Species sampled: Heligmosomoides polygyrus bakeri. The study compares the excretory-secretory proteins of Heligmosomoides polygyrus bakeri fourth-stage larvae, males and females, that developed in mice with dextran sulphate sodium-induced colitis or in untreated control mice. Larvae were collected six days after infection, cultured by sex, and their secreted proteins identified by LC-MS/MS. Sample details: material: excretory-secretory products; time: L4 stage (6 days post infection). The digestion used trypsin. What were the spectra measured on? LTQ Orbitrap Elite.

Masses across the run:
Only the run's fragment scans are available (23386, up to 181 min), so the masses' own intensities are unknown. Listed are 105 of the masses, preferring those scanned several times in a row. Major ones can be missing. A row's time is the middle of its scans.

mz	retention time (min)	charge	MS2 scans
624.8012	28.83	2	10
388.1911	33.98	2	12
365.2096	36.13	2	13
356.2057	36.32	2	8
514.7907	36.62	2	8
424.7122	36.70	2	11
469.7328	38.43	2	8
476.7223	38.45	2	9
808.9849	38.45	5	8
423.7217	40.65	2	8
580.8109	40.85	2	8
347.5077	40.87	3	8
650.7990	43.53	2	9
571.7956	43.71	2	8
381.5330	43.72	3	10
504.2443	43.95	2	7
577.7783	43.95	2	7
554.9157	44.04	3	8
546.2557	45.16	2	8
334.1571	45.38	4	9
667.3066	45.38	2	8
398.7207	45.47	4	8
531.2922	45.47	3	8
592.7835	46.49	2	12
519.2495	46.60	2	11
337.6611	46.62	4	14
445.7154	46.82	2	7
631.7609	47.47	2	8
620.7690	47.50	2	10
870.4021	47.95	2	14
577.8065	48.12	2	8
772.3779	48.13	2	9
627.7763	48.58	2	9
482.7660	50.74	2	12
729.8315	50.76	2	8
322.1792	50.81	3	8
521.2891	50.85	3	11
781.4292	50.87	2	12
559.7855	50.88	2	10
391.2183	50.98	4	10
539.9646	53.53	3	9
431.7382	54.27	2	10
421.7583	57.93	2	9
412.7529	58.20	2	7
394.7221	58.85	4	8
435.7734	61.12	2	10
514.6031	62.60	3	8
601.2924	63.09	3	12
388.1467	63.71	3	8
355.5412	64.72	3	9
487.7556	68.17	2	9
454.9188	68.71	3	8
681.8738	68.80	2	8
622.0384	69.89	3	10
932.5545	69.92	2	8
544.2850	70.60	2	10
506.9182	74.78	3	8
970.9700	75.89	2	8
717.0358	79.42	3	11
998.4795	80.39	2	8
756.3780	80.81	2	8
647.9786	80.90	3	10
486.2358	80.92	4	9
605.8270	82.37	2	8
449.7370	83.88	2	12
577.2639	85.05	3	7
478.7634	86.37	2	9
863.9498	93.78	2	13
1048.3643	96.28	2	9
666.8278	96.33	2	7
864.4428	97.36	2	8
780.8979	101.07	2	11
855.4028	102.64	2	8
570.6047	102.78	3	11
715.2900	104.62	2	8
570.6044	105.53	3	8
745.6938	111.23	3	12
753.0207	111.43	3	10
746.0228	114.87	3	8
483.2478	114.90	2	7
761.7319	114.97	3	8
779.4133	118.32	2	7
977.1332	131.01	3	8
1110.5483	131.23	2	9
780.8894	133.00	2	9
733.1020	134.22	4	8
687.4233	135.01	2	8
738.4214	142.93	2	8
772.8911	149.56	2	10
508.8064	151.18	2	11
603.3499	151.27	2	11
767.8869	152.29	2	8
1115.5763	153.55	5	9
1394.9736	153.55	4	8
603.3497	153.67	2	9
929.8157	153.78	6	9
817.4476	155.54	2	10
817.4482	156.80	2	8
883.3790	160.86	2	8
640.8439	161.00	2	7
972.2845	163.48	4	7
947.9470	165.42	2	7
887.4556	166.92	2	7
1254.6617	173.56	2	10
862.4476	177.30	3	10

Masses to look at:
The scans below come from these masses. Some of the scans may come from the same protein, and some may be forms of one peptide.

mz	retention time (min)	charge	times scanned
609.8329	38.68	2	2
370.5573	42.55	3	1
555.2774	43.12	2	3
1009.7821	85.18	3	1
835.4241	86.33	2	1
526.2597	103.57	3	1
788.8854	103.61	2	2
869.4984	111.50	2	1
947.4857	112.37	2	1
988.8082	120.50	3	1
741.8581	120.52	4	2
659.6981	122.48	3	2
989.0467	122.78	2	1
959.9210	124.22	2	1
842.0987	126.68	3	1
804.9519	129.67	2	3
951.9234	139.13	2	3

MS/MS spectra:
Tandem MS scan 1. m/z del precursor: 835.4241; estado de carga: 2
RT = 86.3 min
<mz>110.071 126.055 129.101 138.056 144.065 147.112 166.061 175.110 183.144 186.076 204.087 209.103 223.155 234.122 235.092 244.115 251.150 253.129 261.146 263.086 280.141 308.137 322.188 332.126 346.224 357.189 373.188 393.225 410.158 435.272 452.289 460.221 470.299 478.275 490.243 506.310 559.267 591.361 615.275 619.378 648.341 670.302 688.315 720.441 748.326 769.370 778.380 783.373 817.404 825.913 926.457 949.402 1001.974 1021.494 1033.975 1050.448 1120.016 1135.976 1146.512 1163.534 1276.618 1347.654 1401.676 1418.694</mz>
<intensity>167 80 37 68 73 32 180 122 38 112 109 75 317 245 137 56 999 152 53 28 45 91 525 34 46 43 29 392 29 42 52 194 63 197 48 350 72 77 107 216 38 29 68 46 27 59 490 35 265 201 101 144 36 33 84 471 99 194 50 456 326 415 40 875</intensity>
Top candidate: LHAALLTNSEEWER picked at isotope +1 [0.99]
From: CYTOSOL_AP domain-containing protein (HPBE_LOCUS12175, A0A183FV74)
Interpreted peaks: imm(H) (110.071), internal-HA (209.103), a2 (223.155), b2 (251.150), internal-HAA (280.141), b3 (322.188), b4 (393.225), y3 (490.243), b5 (506.310), b7 (720.441), y5 (748.326), y13-H2O²⁺ (769.370), y13²⁺ (778.380), p-H2O²⁺ (825.913), y7 (949.402), y8 (1050.448), y9-NH3 (1146.512), y9 (1163.534), y10 (1276.618), y11 (1347.654), y12-NH3 (1401.676), y12 (1418.694)

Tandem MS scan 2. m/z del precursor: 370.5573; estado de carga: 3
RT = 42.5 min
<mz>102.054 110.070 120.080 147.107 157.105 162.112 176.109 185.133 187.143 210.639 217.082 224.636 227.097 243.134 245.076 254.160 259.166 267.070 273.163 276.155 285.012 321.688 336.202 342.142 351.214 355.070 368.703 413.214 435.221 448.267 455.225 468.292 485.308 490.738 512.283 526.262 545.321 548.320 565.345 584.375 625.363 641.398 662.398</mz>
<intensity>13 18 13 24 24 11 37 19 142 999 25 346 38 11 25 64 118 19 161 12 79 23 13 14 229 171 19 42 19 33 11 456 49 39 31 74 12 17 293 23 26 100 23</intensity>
Top candidate: KYRPRVYK [0.70]
From: Rab-GAP TBC domain-containing protein (HPBE_LOCUS5061, A0A183FF25), if the peptide is right
Interpreted peaks: b3²⁺ (224.636), b4²⁺ (273.163), b5²⁺ (351.214), b3 (448.267), b4 (545.321), y4-NH3 (548.320), y4 (565.345), y5 (662.398)

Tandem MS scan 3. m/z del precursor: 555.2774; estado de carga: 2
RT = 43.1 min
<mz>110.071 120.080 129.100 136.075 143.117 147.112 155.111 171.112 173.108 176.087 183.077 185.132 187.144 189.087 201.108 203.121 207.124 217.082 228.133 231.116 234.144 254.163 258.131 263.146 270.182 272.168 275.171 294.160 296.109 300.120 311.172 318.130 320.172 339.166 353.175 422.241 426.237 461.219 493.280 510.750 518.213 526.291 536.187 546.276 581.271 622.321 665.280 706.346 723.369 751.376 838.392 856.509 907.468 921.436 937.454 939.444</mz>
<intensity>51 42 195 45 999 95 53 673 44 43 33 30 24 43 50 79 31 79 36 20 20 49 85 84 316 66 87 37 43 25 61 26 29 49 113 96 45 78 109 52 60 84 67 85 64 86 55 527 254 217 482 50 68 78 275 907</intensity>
Top candidate: AVTDTEAFQK [0.99]
From: TPD52 like 1 (HPBE_LOCUS11475, A0A3P8CKQ9)
Interpreted peaks: imm(F) (120.080), a2 (143.117), y1 (147.112), b2 (171.112), internal-TD-CO (189.087), internal-TD (217.082), y2 (275.171), internal-TDT-H2O (300.120), internal-TDT (318.130), y6-H2O²⁺ (353.175), y3 (422.241), y8-H2O²⁺ (461.219), y4 (493.280), y9-H2O²⁺ (510.750), p-H2O²⁺ (546.276), y5 (622.321), y6-NH3 (706.346), y6 (723.369), y7 (838.392), y8-H2O (921.436), y8 (939.444)

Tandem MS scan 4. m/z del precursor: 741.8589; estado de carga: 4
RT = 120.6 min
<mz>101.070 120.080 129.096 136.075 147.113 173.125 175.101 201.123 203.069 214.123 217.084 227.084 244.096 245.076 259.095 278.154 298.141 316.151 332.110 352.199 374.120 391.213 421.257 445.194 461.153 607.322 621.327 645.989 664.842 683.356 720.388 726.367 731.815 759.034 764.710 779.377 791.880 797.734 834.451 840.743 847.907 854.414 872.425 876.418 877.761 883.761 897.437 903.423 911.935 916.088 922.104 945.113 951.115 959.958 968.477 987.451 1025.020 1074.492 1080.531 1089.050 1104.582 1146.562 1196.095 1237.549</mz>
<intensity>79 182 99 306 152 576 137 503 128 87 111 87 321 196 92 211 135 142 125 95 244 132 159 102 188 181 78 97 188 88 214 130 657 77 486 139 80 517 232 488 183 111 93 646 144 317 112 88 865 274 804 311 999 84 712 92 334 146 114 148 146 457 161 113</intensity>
Top candidate: LSDEEVDQLLAGHNDSHGNVNIADFVR [0.99]
From: Myosin-2 essential light chain (HPBE_LOCUS6520, A0A183FI47)
Interpreted peaks: imm(Q) (101.070), imm(F) (120.080), b2 (201.123), internal-DE-CO (217.084), internal-DE (245.076), internal-EE (259.095), b3-H2O (298.141), b3 (316.151), internal-SDE (332.110), internal-DEE (374.120), y3 (421.257), b4 (445.194), internal-SDEE (461.153), y5 (607.322), y11²⁺ (621.327), y18³⁺ (645.989), y12²⁺ (664.842), y20³⁺ (726.367), y21³⁺ (764.710), y14²⁺ (779.377), y22³⁺ (797.734), y7 (834.451), y23³⁺ (840.743), y15²⁺ (847.907), y16²⁺ (876.418), y24³⁺ (883.761), y17-NH3²⁺ (903.423), y17²⁺ (911.935), y25³⁺ (922.104), y26³⁺ (951.115), y18-NH3²⁺ (959.958), y18²⁺ (968.477), y19²⁺ (1025.020), y20-NH3²⁺ (1080.531), y20²⁺ (1089.050), y10 (1104.582), y21²⁺ (1146.562), y22²⁺ (1196.095)

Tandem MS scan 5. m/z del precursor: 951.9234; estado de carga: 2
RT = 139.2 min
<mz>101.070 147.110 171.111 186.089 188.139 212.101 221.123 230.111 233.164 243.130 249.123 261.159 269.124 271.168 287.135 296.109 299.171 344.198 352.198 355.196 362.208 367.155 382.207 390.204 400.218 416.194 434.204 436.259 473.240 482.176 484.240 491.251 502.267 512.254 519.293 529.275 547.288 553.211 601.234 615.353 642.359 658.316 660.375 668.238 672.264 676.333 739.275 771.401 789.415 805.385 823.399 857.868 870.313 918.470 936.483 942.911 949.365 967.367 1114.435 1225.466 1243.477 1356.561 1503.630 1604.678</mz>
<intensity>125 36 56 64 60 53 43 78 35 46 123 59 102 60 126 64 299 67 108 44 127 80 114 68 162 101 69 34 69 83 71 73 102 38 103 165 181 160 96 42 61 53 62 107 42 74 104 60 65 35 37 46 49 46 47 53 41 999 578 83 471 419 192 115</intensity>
Top candidate: IGQTFLEFPMADADAC[Methylthio]K [0.99]
From: ML domain-containing protein (HPBE_LOCUS19317, A0A183GB67)
Interpreted peaks: imm(Q) (101.070), b2 (171.111), internal-GQ (186.089), internal-QT-H2O (212.101), internal-QT (230.111), internal-FL-CO (233.164), internal-TF (249.123), internal-FL (261.159), internal-GQT-H2O (269.124), internal-GQT (287.135), y2 (296.109), b3 (299.171), internal-TFL-H2O (344.198), internal-TFL (362.208), b4-H2O (382.207), internal-FLE (390.204), b4 (400.218), internal-GQTF (434.204), y4 (482.176), internal-TFLE (491.251), a5 (519.293), b5-H2O (529.275), b5 (547.288), y5 (553.211), b6-H2O (642.359), b6 (660.375), y6 (668.238), y7 (739.275), b7-H2O (771.401), b7 (789.415), y15-H2O²⁺ (857.868), y8 (870.313), b8-H2O (918.470), b8 (936.483), p-H2O²⁺ (942.911), y9-H2O (949.365), y9 (967.367), y10 (1114.435), y11-H2O (1225.466), y11 (1243.477), y12 (1356.561), y13 (1503.630), y14 (1604.678)

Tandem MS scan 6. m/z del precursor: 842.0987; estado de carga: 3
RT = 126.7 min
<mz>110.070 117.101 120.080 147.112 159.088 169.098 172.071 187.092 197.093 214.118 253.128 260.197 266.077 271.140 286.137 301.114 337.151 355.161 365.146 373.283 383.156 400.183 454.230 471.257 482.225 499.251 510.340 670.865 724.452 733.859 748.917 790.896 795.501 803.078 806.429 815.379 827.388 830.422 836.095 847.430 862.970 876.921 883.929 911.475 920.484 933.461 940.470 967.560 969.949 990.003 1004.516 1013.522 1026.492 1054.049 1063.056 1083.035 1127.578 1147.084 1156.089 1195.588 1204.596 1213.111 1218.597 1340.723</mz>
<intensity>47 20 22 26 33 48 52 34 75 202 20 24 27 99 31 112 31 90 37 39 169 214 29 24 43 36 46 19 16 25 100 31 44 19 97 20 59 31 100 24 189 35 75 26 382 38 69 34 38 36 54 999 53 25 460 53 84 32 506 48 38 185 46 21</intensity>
Top candidate: VNGEVWDLDRPFEGDATLHLLK [0.99]
From: threonine--tRNA ligase (HPBE_LOCUS13248, A0A3P8DHC2)
Interpreted peaks: imm(H) (110.070), imm(F) (120.080), y1 (147.112), internal-NG (172.071), b2-NH3 (197.093), b2 (214.118), b3-H2O (253.128), y2 (260.197), b3 (271.140), internal-NGE (301.114), y3 (373.283), b4-NH3 (383.156), b4 (400.183), a5 (471.257), b5-NH3 (482.225), b5 (499.251), y4 (510.340), y12²⁺ (670.865), y13²⁺ (748.917), y7 (795.501), y14²⁺ (806.429), p-H2O³⁺ (836.095), y15²⁺ (862.970), y16-H2O²⁺ (911.475), y16²⁺ (920.484), y9 (967.560), y17-H2O²⁺ (1004.516), y17²⁺ (1013.522), y18-H2O²⁺ (1054.049), y18²⁺ (1063.056), y19²⁺ (1127.578), y20-H2O²⁺ (1147.084), y20²⁺ (1156.089), y21-NH3²⁺ (1204.596), y21²⁺ (1213.111), y12 (1340.723)

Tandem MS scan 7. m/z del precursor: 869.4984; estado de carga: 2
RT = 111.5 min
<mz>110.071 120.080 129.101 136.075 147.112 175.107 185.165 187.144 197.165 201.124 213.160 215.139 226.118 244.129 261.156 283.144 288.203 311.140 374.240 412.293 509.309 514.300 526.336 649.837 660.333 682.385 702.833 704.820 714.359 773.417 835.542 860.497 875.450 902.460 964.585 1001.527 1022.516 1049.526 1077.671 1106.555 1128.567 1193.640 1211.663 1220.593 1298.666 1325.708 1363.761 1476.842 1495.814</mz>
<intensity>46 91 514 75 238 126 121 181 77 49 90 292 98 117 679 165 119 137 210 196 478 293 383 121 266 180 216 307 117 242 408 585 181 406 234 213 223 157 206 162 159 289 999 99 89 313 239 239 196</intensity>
Top candidate: KLGLNPLVELGNDINK picked at isotope +1 [0.99]
From: TPD52 like 1 (HPBE_LOCUS11475, A0A3P8CKQ9)
Interpreted peaks: y1-H2O (129.101), y1 (147.112), internal-LV-CO (185.165), internal-LV (213.160), y2-NH3 (244.129), y2 (261.156), y3 (374.240), b4 (412.293), b5-NH3 (509.309), b5 (526.336), y6 (660.333), b13²⁺ (682.385), y7 (773.417), b8 (835.542), y8 (902.460), b9 (964.585), y9 (1001.527), b10 (1077.671), y11 (1211.663), y12 (1325.708), b13 (1363.761), b14 (1476.842), y14 (1495.814)

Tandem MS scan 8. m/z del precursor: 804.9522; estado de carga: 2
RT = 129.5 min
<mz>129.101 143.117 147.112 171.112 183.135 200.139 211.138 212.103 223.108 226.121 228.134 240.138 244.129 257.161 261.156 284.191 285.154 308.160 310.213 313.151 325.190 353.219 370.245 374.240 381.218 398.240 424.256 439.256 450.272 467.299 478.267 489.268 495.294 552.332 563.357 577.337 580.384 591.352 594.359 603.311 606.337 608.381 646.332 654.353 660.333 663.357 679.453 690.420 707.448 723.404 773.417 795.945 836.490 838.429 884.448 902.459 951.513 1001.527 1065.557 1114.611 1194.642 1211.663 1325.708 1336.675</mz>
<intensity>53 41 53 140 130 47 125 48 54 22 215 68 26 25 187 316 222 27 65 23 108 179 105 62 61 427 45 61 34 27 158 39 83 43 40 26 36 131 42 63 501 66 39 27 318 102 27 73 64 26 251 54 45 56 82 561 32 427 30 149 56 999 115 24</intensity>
Top candidate: LGLNPLVELGNDINK [0.99]
From: TPD52 like 1 (HPBE_LOCUS11475, A0A3P8CKQ9)
Interpreted peaks: y1-H2O (129.101), a2 (143.117), y1 (147.112), b2 (171.112), internal-LN-CO (200.139), internal-NP (212.103), internal-LN (228.134), y2-NH3 (244.129), y2 (261.156), internal-GLN (285.154), internal-PLV (310.213), internal-LNP (325.190), a4 (370.245), y3 (374.240), b4 (398.240), internal-NPLV (424.256), internal-PLVE (439.256), a5 (467.299), b5-NH3 (478.267), y4 (489.268), b5 (495.294), a6 (580.384), b6-NH3 (591.352), y5 (603.311), y11²⁺ (606.337), b6 (608.381), y12-H2O²⁺ (654.353), y6 (660.333), y12²⁺ (663.357), a7 (679.453), b7-NH3 (690.420), b7 (707.448), y7 (773.417), p-H2O²⁺ (795.945), b8 (836.490), y8-H2O (884.448), y8 (902.459), y9 (1001.527), y10 (1114.611), y11-NH3 (1194.642), y11 (1211.663), y12 (1325.708)

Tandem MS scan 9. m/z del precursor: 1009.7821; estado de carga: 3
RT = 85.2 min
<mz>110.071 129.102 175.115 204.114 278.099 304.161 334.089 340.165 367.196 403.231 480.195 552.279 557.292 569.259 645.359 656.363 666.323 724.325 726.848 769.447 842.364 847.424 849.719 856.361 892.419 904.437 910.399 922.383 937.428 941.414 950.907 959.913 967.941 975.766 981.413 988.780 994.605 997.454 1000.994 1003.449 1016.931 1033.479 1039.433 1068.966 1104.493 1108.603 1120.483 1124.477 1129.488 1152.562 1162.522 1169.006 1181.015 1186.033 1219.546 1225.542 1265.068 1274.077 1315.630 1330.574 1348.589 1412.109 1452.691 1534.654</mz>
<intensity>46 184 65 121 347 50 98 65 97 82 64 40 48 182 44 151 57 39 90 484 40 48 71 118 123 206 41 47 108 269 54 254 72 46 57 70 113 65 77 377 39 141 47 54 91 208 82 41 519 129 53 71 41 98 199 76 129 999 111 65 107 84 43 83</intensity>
Top candidate: TTC[Methylthio]KPLEASDSMTYHYSQGTINGQYGK picked at isotope +1 [0.99]
From: SCPU domain-containing protein (HPBE_LOCUS32, A0A183F1U0)
Interpreted peaks: imm(H) (110.071), y1-H2O (129.102), b3-H2O (334.089), y3 (367.196), b4 (480.195), y5 (552.279), y6 (666.323), y13²⁺ (726.848), b15²⁺ (856.361), y24³⁺ (892.419), y17²⁺ (967.941), y26³⁺ (975.766), b17²⁺ (981.413), p-H2O³⁺ (1003.449), y18-NH3²⁺ (1016.931), y19²⁺ (1068.966), y20²⁺ (1104.493), b20²⁺ (1124.477), y11 (1152.562), y21²⁺ (1169.006), b21²⁺ (1181.015), y22²⁺ (1225.542), y23-H2O²⁺ (1265.068), y23²⁺ (1274.077), y12 (1315.630), b24²⁺ (1330.574), b25²⁺ (1412.109), y13 (1452.691)

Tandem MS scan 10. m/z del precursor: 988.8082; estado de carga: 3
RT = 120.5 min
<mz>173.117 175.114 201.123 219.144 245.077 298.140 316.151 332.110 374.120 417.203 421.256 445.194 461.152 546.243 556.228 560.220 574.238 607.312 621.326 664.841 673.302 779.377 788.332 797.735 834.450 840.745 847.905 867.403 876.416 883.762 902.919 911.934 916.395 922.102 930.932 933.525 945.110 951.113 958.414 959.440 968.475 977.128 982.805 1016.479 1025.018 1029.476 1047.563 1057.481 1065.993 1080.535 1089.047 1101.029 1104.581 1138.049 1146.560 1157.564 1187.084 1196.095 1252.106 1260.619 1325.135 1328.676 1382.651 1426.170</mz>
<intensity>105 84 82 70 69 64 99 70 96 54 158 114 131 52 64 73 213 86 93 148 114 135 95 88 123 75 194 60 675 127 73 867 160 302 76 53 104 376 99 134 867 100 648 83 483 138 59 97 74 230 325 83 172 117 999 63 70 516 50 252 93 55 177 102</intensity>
Same neutral mass as scan 4, at another charge and at about the same time. Shared peaks include that scan's y18²⁺, y19²⁺, y20²⁺, y21²⁺, y22²⁺, y24³⁺, y25³⁺ and y26³⁺.
Top candidate: LSDEEVDQLLAGHNDSHGNVNIADFVR [0.99]
From: Myosin-2 essential light chain (HPBE_LOCUS6520, A0A183FI47)
Interpreted peaks: b2 (201.123), internal-DE (245.077), b3-H2O (298.140), b3 (316.151), internal-SDE (332.110), internal-DEE (374.120), y3 (421.256), b4 (445.194), internal-SDEE (461.152), a5 (546.243), b5-H2O (556.228), b5 (574.238), y11²⁺ (621.326), y12²⁺ (664.841), b6 (673.302), y14²⁺ (779.377), b7 (788.332), y7 (834.450), y15²⁺ (847.905), y16-H2O²⁺ (867.403), y16²⁺ (876.416), y24³⁺ (883.762), y17²⁺ (911.934), b8 (916.395), y25³⁺ (922.102), b17²⁺ (930.932), y8 (933.525), y26³⁺ (951.113), b18²⁺ (959.440), y18²⁺ (968.475), p-H2O³⁺ (982.805), y19²⁺ (1025.018), b9 (1029.476), y9 (1047.563), b20-NH3²⁺ (1057.481), b20²⁺ (1065.993), y20-NH3²⁺ (1080.535), y20²⁺ (1089.047), y10 (1104.581), y21-NH3²⁺ (1138.049), y21²⁺ (1146.560), y22-H2O²⁺ (1187.084), y22²⁺ (1196.095), y23-NH3²⁺ (1252.106), y23²⁺ (1260.619), y24²⁺ (1325.135), y12 (1328.676), y25²⁺ (1382.651), y26²⁺ (1426.170)

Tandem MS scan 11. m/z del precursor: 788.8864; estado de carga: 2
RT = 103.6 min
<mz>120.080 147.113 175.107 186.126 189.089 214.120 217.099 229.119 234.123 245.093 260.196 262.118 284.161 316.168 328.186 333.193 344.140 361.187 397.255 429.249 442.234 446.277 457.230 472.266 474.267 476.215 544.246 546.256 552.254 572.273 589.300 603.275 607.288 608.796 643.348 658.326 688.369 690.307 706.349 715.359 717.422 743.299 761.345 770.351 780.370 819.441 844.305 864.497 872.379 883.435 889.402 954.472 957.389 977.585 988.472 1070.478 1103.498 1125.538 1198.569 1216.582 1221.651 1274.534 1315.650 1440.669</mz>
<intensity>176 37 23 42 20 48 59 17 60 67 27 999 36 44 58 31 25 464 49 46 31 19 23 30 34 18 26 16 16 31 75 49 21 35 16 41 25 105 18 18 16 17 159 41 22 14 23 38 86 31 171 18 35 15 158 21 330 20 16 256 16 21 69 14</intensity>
Top candidate: FNVLDVQASGC[Methylthio]HIK [0.99]
From: ML domain-containing protein (HPBE_LOCUS19317, A0A183GB67)
Interpreted peaks: imm(F) (120.080), y1 (147.113), internal-NV-CO (186.126), internal-NV (214.120), internal-LD (229.119), a2 (234.123), b2-NH3 (245.093), y2 (260.196), b2 (262.118), internal-VLD (328.186), a3 (333.193), b3 (361.187), y3 (397.255), internal-NVLD (442.234), a4 (446.277), b4 (474.267), y4 (546.256), y10²⁺ (552.254), b5-NH3 (572.273), b5 (589.300), y5 (603.275), y11²⁺ (608.796), y12²⁺ (658.326), b6 (688.369), y6 (690.307), y13-H2O²⁺ (706.349), y7 (761.345), p-NH3²⁺ (780.370), y8-NH3 (872.379), y8 (889.402), y9 (988.472), y10 (1103.498), y11-H2O (1198.569), y11 (1216.582), y12 (1315.650)

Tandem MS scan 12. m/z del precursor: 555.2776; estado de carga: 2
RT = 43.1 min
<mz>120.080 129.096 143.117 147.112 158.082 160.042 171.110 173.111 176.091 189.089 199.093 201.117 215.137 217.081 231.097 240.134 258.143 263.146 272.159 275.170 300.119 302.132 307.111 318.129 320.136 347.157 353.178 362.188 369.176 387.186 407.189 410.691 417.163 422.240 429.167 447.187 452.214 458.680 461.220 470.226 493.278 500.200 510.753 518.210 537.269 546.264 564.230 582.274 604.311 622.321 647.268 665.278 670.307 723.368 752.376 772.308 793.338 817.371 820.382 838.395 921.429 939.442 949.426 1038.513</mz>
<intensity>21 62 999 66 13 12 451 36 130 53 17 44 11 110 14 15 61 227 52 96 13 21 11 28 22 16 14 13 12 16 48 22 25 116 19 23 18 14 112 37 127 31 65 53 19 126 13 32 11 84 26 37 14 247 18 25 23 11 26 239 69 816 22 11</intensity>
The same precursor as scan 3 and at about the same time. Recurring here: that scan's y1, y2, y3, y4, y5, y6, y7 and y8.
Top candidate: AVTDTEAFQK [0.99]
From: TPD52 like 1 (HPBE_LOCUS11475, A0A3P8CKQ9)
Interpreted peaks: imm(F) (120.080), a2 (143.117), y1 (147.112), b2 (171.110), internal-TD-CO (189.089), internal-TD (217.081), internal-TE (231.097), y2-NH3 (258.143), b3 (272.159), y2 (275.170), internal-TDT-H2O (300.119), internal-TEA (302.132), internal-TDT (318.129), y6-H2O²⁺ (353.178), y6²⁺ (362.188), b4-H2O (369.176), b4 (387.186), internal-DTEA (417.163), y3 (422.240), y8-H2O²⁺ (461.220), y8²⁺ (470.226), y4 (493.278), y9-H2O²⁺ (510.753), y5-H2O (604.311), y5 (622.321), b7-H2O (670.307), y6 (723.368), b8-H2O (817.371), y7-H2O (820.382), y7 (838.395), y8-H2O (921.429), y8 (939.442), y9 (1038.513)

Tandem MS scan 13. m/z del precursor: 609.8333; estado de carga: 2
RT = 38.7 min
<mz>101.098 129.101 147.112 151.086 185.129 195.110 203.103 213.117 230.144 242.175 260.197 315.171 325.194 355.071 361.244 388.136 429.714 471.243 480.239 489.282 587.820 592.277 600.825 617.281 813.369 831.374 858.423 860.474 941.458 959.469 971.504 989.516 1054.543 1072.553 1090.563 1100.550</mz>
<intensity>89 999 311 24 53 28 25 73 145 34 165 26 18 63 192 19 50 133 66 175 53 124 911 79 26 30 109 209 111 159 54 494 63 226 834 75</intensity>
Top candidate: KTEEEIQTLK [0.99]
From: TPD52 like 1 (HPBE_LOCUS11475, A0A3P8CKQ9)
Interpreted peaks: y1-H2O (129.101), y1 (147.112), y2 (260.197), y3 (361.244), internal-EEE (388.136), b7²⁺ (429.714), b8²⁺ (480.239), p-H2O²⁺ (600.825), b5 (617.281), b7 (858.423), y7 (860.474), b8-H2O (941.458), b8 (959.469), y8-H2O (971.504), y8 (989.516), b9-H2O (1054.543), b9 (1072.553), y9 (1090.563)

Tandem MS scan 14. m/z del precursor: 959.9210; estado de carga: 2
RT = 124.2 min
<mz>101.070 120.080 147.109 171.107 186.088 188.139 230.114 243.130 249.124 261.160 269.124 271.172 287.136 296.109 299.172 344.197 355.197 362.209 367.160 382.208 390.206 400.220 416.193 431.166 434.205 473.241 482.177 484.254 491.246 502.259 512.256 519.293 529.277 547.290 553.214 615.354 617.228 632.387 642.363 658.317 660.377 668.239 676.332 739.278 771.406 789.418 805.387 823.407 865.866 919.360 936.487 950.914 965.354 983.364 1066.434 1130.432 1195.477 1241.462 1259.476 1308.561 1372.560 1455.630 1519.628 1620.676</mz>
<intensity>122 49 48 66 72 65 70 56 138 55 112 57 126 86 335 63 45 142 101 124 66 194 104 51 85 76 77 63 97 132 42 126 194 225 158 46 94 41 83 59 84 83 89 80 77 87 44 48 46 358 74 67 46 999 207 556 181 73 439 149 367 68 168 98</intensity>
Relative to scan 5, this peptide measures about 16.00 Da heavier. The peaks in common include scan 5's b6, b7, b8, y2, y4, y5, y6 and y7. Shifted by that mass: scan 5's y9 to 983.364, y10 to 1130.432, y11 to 1259.476, y12 to 1372.560, y13 to 1519.628.
Top candidate: IGQTFLEFPM[Oxidation]ADADAC[Methylthio]K [0.99]
From: ML domain-containing protein (HPBE_LOCUS19317, A0A183GB67)
Interpreted peaks: imm(Q) (101.070), imm(F) (120.080), internal-GQ (186.088), internal-QT (230.114), internal-TF (249.124), internal-FL (261.160), internal-GQT-H2O (269.124), internal-GQT (287.136), y2 (296.109), b3 (299.172), internal-TFL-H2O (344.197), internal-TFL (362.209), b4-H2O (382.208), internal-FLE (390.206), b4 (400.220), internal-GQTF (434.205), y4 (482.177), a5 (519.293), b5-H2O (529.277), b5 (547.290), y5 (553.214), internal-PM[Oxidation]ADAD (617.228), b6-H2O (642.363), b6 (660.377), y6 (668.239), y7 (739.278), b7-H2O (771.406), b7 (789.418), y15-H2O²⁺ (865.866), y9-CH4SO (919.360), b8 (936.487), p-H2O²⁺ (950.914), y9-H2O (965.354), y9 (983.364), y10-CH4SO (1066.434), y10 (1130.432), y11-CH4SO (1195.477), y11-H2O (1241.462), y11 (1259.476), y12-CH4SO (1308.561), y12 (1372.560), y13-CH4SO (1455.630), y13 (1519.628), y14 (1620.676)

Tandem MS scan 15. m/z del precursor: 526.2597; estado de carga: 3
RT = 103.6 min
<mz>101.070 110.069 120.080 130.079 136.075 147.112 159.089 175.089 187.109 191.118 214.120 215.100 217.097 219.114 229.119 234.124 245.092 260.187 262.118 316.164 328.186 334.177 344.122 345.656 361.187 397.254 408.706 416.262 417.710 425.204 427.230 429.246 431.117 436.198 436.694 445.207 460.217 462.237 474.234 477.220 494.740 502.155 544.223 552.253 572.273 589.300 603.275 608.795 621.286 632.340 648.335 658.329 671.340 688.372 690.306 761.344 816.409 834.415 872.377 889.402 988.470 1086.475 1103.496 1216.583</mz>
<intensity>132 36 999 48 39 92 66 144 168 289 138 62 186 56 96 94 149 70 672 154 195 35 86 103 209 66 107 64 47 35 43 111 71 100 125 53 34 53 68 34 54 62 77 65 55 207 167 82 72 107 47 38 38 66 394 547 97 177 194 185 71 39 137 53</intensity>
The same neutral mass as scan 11, in a different charge state and at about the same time. The peaks in common include that scan's y7, y8, y9, y10, y10²⁺, y11, y11²⁺ and y12²⁺.
Top candidate: FNVLDVQASGC[Methylthio]HIK [0.99]
From: ML domain-containing protein (HPBE_LOCUS19317, A0A183GB67)
Interpreted peaks: imm(Q) (101.070), imm(F) (120.080), y1 (147.112), internal-NV (214.120), internal-LD (229.119), a2 (234.124), b2-NH3 (245.092), b2 (262.118), internal-VLD (328.186), y6²⁺ (345.656), b3 (361.187), y3 (397.254), internal-SGC[Methylthio]H (431.117), y8-H2O²⁺ (436.198), y8-NH3²⁺ (436.694), y8²⁺ (445.207), y9²⁺ (494.740), y10²⁺ (552.253), b5-NH3 (572.273), b5 (589.300), y5 (603.275), y11²⁺ (608.795), y12²⁺ (658.329), b6-NH3 (671.340), b6 (688.372), y6 (690.306), y7 (761.344), y8-NH3 (872.377), y8 (889.402), y9 (988.470), y10-NH3 (1086.475), y10 (1103.496), y11 (1216.583)

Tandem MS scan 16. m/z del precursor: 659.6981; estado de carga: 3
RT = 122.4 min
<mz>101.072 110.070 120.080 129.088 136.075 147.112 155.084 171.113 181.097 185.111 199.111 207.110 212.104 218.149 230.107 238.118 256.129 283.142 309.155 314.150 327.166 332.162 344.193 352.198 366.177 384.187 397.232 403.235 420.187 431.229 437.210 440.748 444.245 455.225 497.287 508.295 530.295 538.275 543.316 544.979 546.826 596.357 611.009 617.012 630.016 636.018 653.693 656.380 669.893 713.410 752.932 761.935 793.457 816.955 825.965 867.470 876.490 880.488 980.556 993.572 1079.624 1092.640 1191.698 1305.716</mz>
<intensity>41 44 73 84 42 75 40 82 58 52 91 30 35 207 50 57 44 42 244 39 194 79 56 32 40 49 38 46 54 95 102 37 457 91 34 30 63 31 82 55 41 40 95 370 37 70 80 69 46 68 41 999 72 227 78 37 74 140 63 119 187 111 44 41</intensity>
Top candidate: AGPTQPSFVVLSHLVPEAK [0.99]
From: CYTOSOL_AP domain-containing protein (HPBE_LOCUS12175, A0A183FV74)
Interpreted peaks: a2 (101.072), imm(H) (110.070), imm(F) (120.080), y1 (147.112), y2 (218.149), internal-GPT-H2O (238.118), internal-GPT (256.129), b4-H2O (309.155), internal-PSF-H2O (314.150), b4 (327.166), internal-PSF (332.162), internal-GPTQ (384.187), y7²⁺ (397.232), internal-PSFV (431.229), b5-H2O (437.210), y8²⁺ (440.748), y4 (444.245), b5 (455.225), y9²⁺ (497.287), internal-PSFVV (530.295), y5 (543.316), y10²⁺ (546.826), y11²⁺ (596.357), y17³⁺ (617.012), y18³⁺ (636.018), p-H2O³⁺ (653.693), y12²⁺ (669.893), y13²⁺ (713.410), y14-H2O²⁺ (752.932), y14²⁺ (761.935), y7 (793.457), y15-H2O²⁺ (816.955), y15²⁺ (825.965), y16²⁺ (876.490), y8 (880.488), y9 (993.572), y10 (1092.640)

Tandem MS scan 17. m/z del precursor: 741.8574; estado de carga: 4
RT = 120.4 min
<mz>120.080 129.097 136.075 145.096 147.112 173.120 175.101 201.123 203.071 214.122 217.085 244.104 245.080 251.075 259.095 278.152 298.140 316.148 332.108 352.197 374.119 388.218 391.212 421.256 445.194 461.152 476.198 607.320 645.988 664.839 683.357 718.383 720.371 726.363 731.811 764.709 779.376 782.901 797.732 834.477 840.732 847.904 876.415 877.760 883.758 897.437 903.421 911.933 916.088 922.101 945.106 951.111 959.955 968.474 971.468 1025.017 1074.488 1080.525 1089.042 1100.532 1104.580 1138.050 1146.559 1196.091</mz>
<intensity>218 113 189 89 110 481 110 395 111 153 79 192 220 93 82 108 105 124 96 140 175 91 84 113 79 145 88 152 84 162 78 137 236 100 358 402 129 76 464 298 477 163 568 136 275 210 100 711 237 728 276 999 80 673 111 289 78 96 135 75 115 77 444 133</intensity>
The same neutral mass as scan 10, in a different charge state and at about the same time. Recurring here: scan 10's y18²⁺, y19²⁺, y20²⁺, y21²⁺, y22²⁺, y24³⁺, y25³⁺ and y26³⁺.
Top candidate: LSDEEVDQLLAGHNDSHGNVNIADFVR [0.99]
From: Myosin-2 essential light chain (HPBE_LOCUS6520, A0A183FI47)
Interpreted peaks: imm(F) (120.080), b2 (201.123), b3-H2O (298.140), b3 (316.148), internal-SDE (332.108), internal-DEE (374.119), y3 (421.256), b4 (445.194), internal-SDEE (461.152), y5 (607.320), y18³⁺ (645.988), y12²⁺ (664.839), y20³⁺ (726.363), y21³⁺ (764.709), y14²⁺ (779.376), y22³⁺ (797.732), y15²⁺ (847.904), y16²⁺ (876.415), y24³⁺ (883.758), y17-NH3²⁺ (903.421), y17²⁺ (911.933), y25³⁺ (922.101), y26³⁺ (951.111), y18-NH3²⁺ (959.955), y18²⁺ (968.474), y19²⁺ (1025.017), y20-NH3²⁺ (1080.525), y20²⁺ (1089.042), y10 (1104.580), y21-NH3²⁺ (1138.050), y21²⁺ (1146.559), y22²⁺ (1196.091)

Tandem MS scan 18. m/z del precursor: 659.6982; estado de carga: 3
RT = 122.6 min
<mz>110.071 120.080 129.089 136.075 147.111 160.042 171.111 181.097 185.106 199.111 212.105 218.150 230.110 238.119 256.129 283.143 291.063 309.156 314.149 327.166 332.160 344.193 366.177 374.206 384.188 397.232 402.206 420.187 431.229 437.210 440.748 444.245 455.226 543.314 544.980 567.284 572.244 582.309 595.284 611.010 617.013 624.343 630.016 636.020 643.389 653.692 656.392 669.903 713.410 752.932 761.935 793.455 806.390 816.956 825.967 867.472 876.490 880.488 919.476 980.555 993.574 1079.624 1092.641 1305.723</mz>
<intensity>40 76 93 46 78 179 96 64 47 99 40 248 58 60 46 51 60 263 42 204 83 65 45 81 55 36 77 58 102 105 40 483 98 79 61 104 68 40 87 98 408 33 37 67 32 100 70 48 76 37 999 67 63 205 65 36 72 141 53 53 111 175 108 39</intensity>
The same precursor as scan 16 and at about the same time. The peaks in common include scan 16's y9, y10, y13²⁺, y14²⁺, y15²⁺, y16²⁺, y17³⁺ and y18³⁺.
Top candidate: AGPTQPSFVVLSHLVPEAK [0.99]
From: CYTOSOL_AP domain-containing protein (HPBE_LOCUS12175, A0A183FV74)
Interpreted peaks: imm(H) (110.071), imm(F) (120.080), y1 (147.111), y2 (218.150), internal-GPT-H2O (238.119), internal-GPT (256.129), b4-H2O (309.156), internal-PSF-H2O (314.149), b4 (327.166), internal-PSF (332.160), internal-GPTQ (384.188), y7²⁺ (397.232), internal-PSFV (431.229), b5-H2O (437.210), y8²⁺ (440.748), y4 (444.245), b5 (455.226), y5 (543.314), y17³⁺ (617.013), y18³⁺ (636.020), p-H2O³⁺ (653.692), y6 (656.392), y13²⁺ (713.410), y14-H2O²⁺ (752.932), y14²⁺ (761.935), y7 (793.455), y15-H2O²⁺ (816.956), y15²⁺ (825.967), y16²⁺ (876.490), y8 (880.488), y9 (993.574), y10 (1092.641)

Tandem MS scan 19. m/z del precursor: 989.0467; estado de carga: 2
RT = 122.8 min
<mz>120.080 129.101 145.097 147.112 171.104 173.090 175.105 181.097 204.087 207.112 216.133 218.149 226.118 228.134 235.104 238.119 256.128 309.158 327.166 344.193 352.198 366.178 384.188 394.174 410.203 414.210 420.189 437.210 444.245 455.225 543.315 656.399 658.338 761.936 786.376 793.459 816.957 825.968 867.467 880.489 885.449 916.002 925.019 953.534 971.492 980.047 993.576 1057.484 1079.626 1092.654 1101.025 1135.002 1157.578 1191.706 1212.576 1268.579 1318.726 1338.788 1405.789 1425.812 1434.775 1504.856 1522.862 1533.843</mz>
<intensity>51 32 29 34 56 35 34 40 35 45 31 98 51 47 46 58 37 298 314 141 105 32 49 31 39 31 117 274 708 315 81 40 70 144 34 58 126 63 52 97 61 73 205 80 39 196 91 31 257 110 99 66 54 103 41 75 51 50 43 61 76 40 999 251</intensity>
The same neutral mass as scan 18, at another charge and at about the same time. Recurring here: that scan's y5, y6, y7, y8, y9, y10, y14²⁺ and y15²⁺.
Top candidate: AGPTQPSFVVLSHLVPEAK [0.99]
From: CYTOSOL_AP domain-containing protein (HPBE_LOCUS12175, A0A183FV74)
Interpreted peaks: imm(F) (120.080), y1-H2O (129.101), y1 (147.112), y2 (218.149), b3 (226.118), internal-GPT-H2O (238.119), internal-GPT (256.128), b4-H2O (309.158), b4 (327.166), internal-GPTQ (384.188), b5-H2O (437.210), y4 (444.245), b5 (455.225), y5 (543.315), y6 (656.399), y14²⁺ (761.936), b8 (786.376), y7 (793.459), y15-H2O²⁺ (816.957), y15²⁺ (825.968), y8 (880.489), b9 (885.449), b18²⁺ (916.002), y17²⁺ (925.019), y18²⁺ (953.534), p-H2O²⁺ (980.047), y9 (993.576), y10 (1092.654), y11 (1191.706), y12 (1338.788), y13 (1425.812), b14 (1434.775), y14-H2O (1504.856), y14 (1522.862), b15 (1533.843)

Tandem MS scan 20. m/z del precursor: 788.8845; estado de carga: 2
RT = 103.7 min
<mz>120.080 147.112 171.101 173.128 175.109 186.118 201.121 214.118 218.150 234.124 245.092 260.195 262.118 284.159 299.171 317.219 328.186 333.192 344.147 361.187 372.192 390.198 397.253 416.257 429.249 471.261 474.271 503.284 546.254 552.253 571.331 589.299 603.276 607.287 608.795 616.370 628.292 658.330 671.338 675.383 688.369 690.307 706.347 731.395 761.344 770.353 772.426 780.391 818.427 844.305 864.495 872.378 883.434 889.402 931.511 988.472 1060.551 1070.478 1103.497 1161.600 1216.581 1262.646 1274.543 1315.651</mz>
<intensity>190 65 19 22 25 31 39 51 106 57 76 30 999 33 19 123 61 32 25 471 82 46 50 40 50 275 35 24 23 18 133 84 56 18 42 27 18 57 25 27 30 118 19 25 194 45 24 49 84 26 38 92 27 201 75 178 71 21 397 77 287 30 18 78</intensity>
Same neutral mass as scan 15, in a different charge state and at about the same time. The peaks in common include that scan's y7, y8, y9, y10, y10²⁺, y11, y11²⁺ and y12²⁺.
Top candidate: FNVLDVQASGC[Methylthio]HIK [0.99]
From: ML domain-containing protein (HPBE_LOCUS19317, A0A183GB67)
Interpreted peaks: imm(F) (120.080), y1 (147.112), internal-NV (214.118), a2 (234.124), b2-NH3 (245.092), y2 (260.195), b2 (262.118), internal-VQA (299.171), internal-VLD (328.186), a3 (333.192), b3 (361.187), y3 (397.253), b4 (474.271), y4 (546.254), y10²⁺ (552.253), b5 (589.299), y5 (603.276), y11²⁺ (608.795), y12²⁺ (658.330), b6-NH3 (671.338), b6 (688.369), y6 (690.307), y13-H2O²⁺ (706.347), y7 (761.344), y8-NH3 (872.378), y8 (889.402), y9 (988.472), y10 (1103.497), y11 (1216.581), y12 (1315.651)

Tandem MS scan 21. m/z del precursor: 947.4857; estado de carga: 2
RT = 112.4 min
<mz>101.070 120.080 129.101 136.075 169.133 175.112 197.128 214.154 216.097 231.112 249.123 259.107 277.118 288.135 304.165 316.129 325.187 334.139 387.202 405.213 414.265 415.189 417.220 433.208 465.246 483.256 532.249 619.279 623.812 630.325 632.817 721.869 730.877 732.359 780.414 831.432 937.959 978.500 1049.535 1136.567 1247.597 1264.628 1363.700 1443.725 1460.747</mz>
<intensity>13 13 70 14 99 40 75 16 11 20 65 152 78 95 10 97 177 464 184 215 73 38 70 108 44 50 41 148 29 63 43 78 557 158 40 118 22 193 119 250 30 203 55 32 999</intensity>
Top candidate: EFGVPVQSAFVLSDQNR picked at isotope +1 [0.90]
From: EF-hand domain-containing protein (HPBE_LOCUS6979, A0A3P7XAC0)
Interpreted peaks: imm(Q) (101.070), imm(F) (120.080), internal-VP-CO (169.133), internal-VP (197.128), internal-QS (216.097), a2 (249.123), b2-H2O (259.107), b2 (277.118), internal-FGV (304.165), b3-H2O (316.129), internal-PVQ (325.187), b3 (334.139), a4 (405.213), y3 (417.220), b4 (433.208), internal-PVQSA (483.256), y4 (532.249), y5 (619.279), y11-H2O²⁺ (623.812), internal-PVQSAF (630.325), y11²⁺ (632.817), y13-H2O²⁺ (721.869), y13²⁺ (730.877), y6 (732.359), y14²⁺ (780.414), y7 (831.432), y8 (978.500), y9 (1049.535), y10 (1136.567), y11-NH3 (1247.597), y11 (1264.628), y12 (1363.700), y13-NH3 (1443.725), y13 (1460.747)

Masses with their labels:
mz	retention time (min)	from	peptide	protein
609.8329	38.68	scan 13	KTEEEIQTLK	TPD52 like 1 (A0A3P8CKQ9)
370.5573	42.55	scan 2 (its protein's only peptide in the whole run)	KYRPRVYK (uncertain)	Rab-GAP TBC domain-containing protein (A0A183FF25), if the peptide is right (rests on one peptide)
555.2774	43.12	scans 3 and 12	AVTDTEAFQK	TPD52 like 1 (A0A3P8CKQ9)
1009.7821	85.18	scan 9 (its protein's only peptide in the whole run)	TTC[Methylthio]KPLEASDSMTYHYSQGTINGQYGK picked at isotope +1	SCPU domain-containing protein (A0A183F1U0) (rests on one peptide)
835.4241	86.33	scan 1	LHAALLTNSEEWER picked at isotope +1	CYTOSOL_AP domain-containing protein (A0A183FV74)
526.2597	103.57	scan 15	FNVLDVQASGC[Methylthio]HIK	ML domain-containing protein (A0A183GB67)
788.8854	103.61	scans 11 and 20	FNVLDVQASGC[Methylthio]HIK	ML domain-containing protein (A0A183GB67)
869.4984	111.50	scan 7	KLGLNPLVELGNDINK picked at isotope +1	TPD52 like 1 (A0A3P8CKQ9)
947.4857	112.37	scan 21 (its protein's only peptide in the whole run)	EFGVPVQSAFVLSDQNR picked at isotope +1	EF-hand domain-containing protein (A0A3P7XAC0) (rests on one peptide)
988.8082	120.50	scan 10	LSDEEVDQLLAGHNDSHGNVNIADFVR	Myosin-2 essential light chain (A0A183FI47)
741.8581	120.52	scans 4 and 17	LSDEEVDQLLAGHNDSHGNVNIADFVR	Myosin-2 essential light chain (A0A183FI47)
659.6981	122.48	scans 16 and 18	AGPTQPSFVVLSHLVPEAK	CYTOSOL_AP domain-containing protein (A0A183FV74)
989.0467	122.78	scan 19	AGPTQPSFVVLSHLVPEAK	CYTOSOL_AP domain-containing protein (A0A183FV74)
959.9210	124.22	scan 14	IGQTFLEFPM[Oxidation]ADADAC[Methylthio]K	ML domain-containing protein (A0A183GB67)
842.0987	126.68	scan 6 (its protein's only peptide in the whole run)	VNGEVWDLDRPFEGDATLHLLK	threonine--tRNA ligase (A0A3P8DHC2) (rests on one peptide)
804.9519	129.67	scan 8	LGLNPLVELGNDINK	TPD52 like 1 (A0A3P8CKQ9)
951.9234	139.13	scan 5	IGQTFLEFPMADADAC[Methylthio]K	ML domain-containing protein (A0A183GB67)

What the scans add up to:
- Scans 1, 16, 18 and 19: 2 peptides of CYTOSOL_AP domain-containing protein (HPBE_LOCUS12175, A0A183FV74). These scans cover residues 21-39 and 169-182 of its 293 residues.
- Scans 3, 7, 8, 12 and 13: 4 peptides of TPD52 like 1 (HPBE_LOCUS11475, A0A3P8CKQ9). These scans cover residues 31-40, 56-71 and 75-84 of its 150 residues.
- Scans 5, 11, 14, 15 and 20: 2 peptides of ML domain-containing protein (HPBE_LOCUS19317, A0A183GB67). These scans cover residues 33-46 and 86-102 of its 140 residues.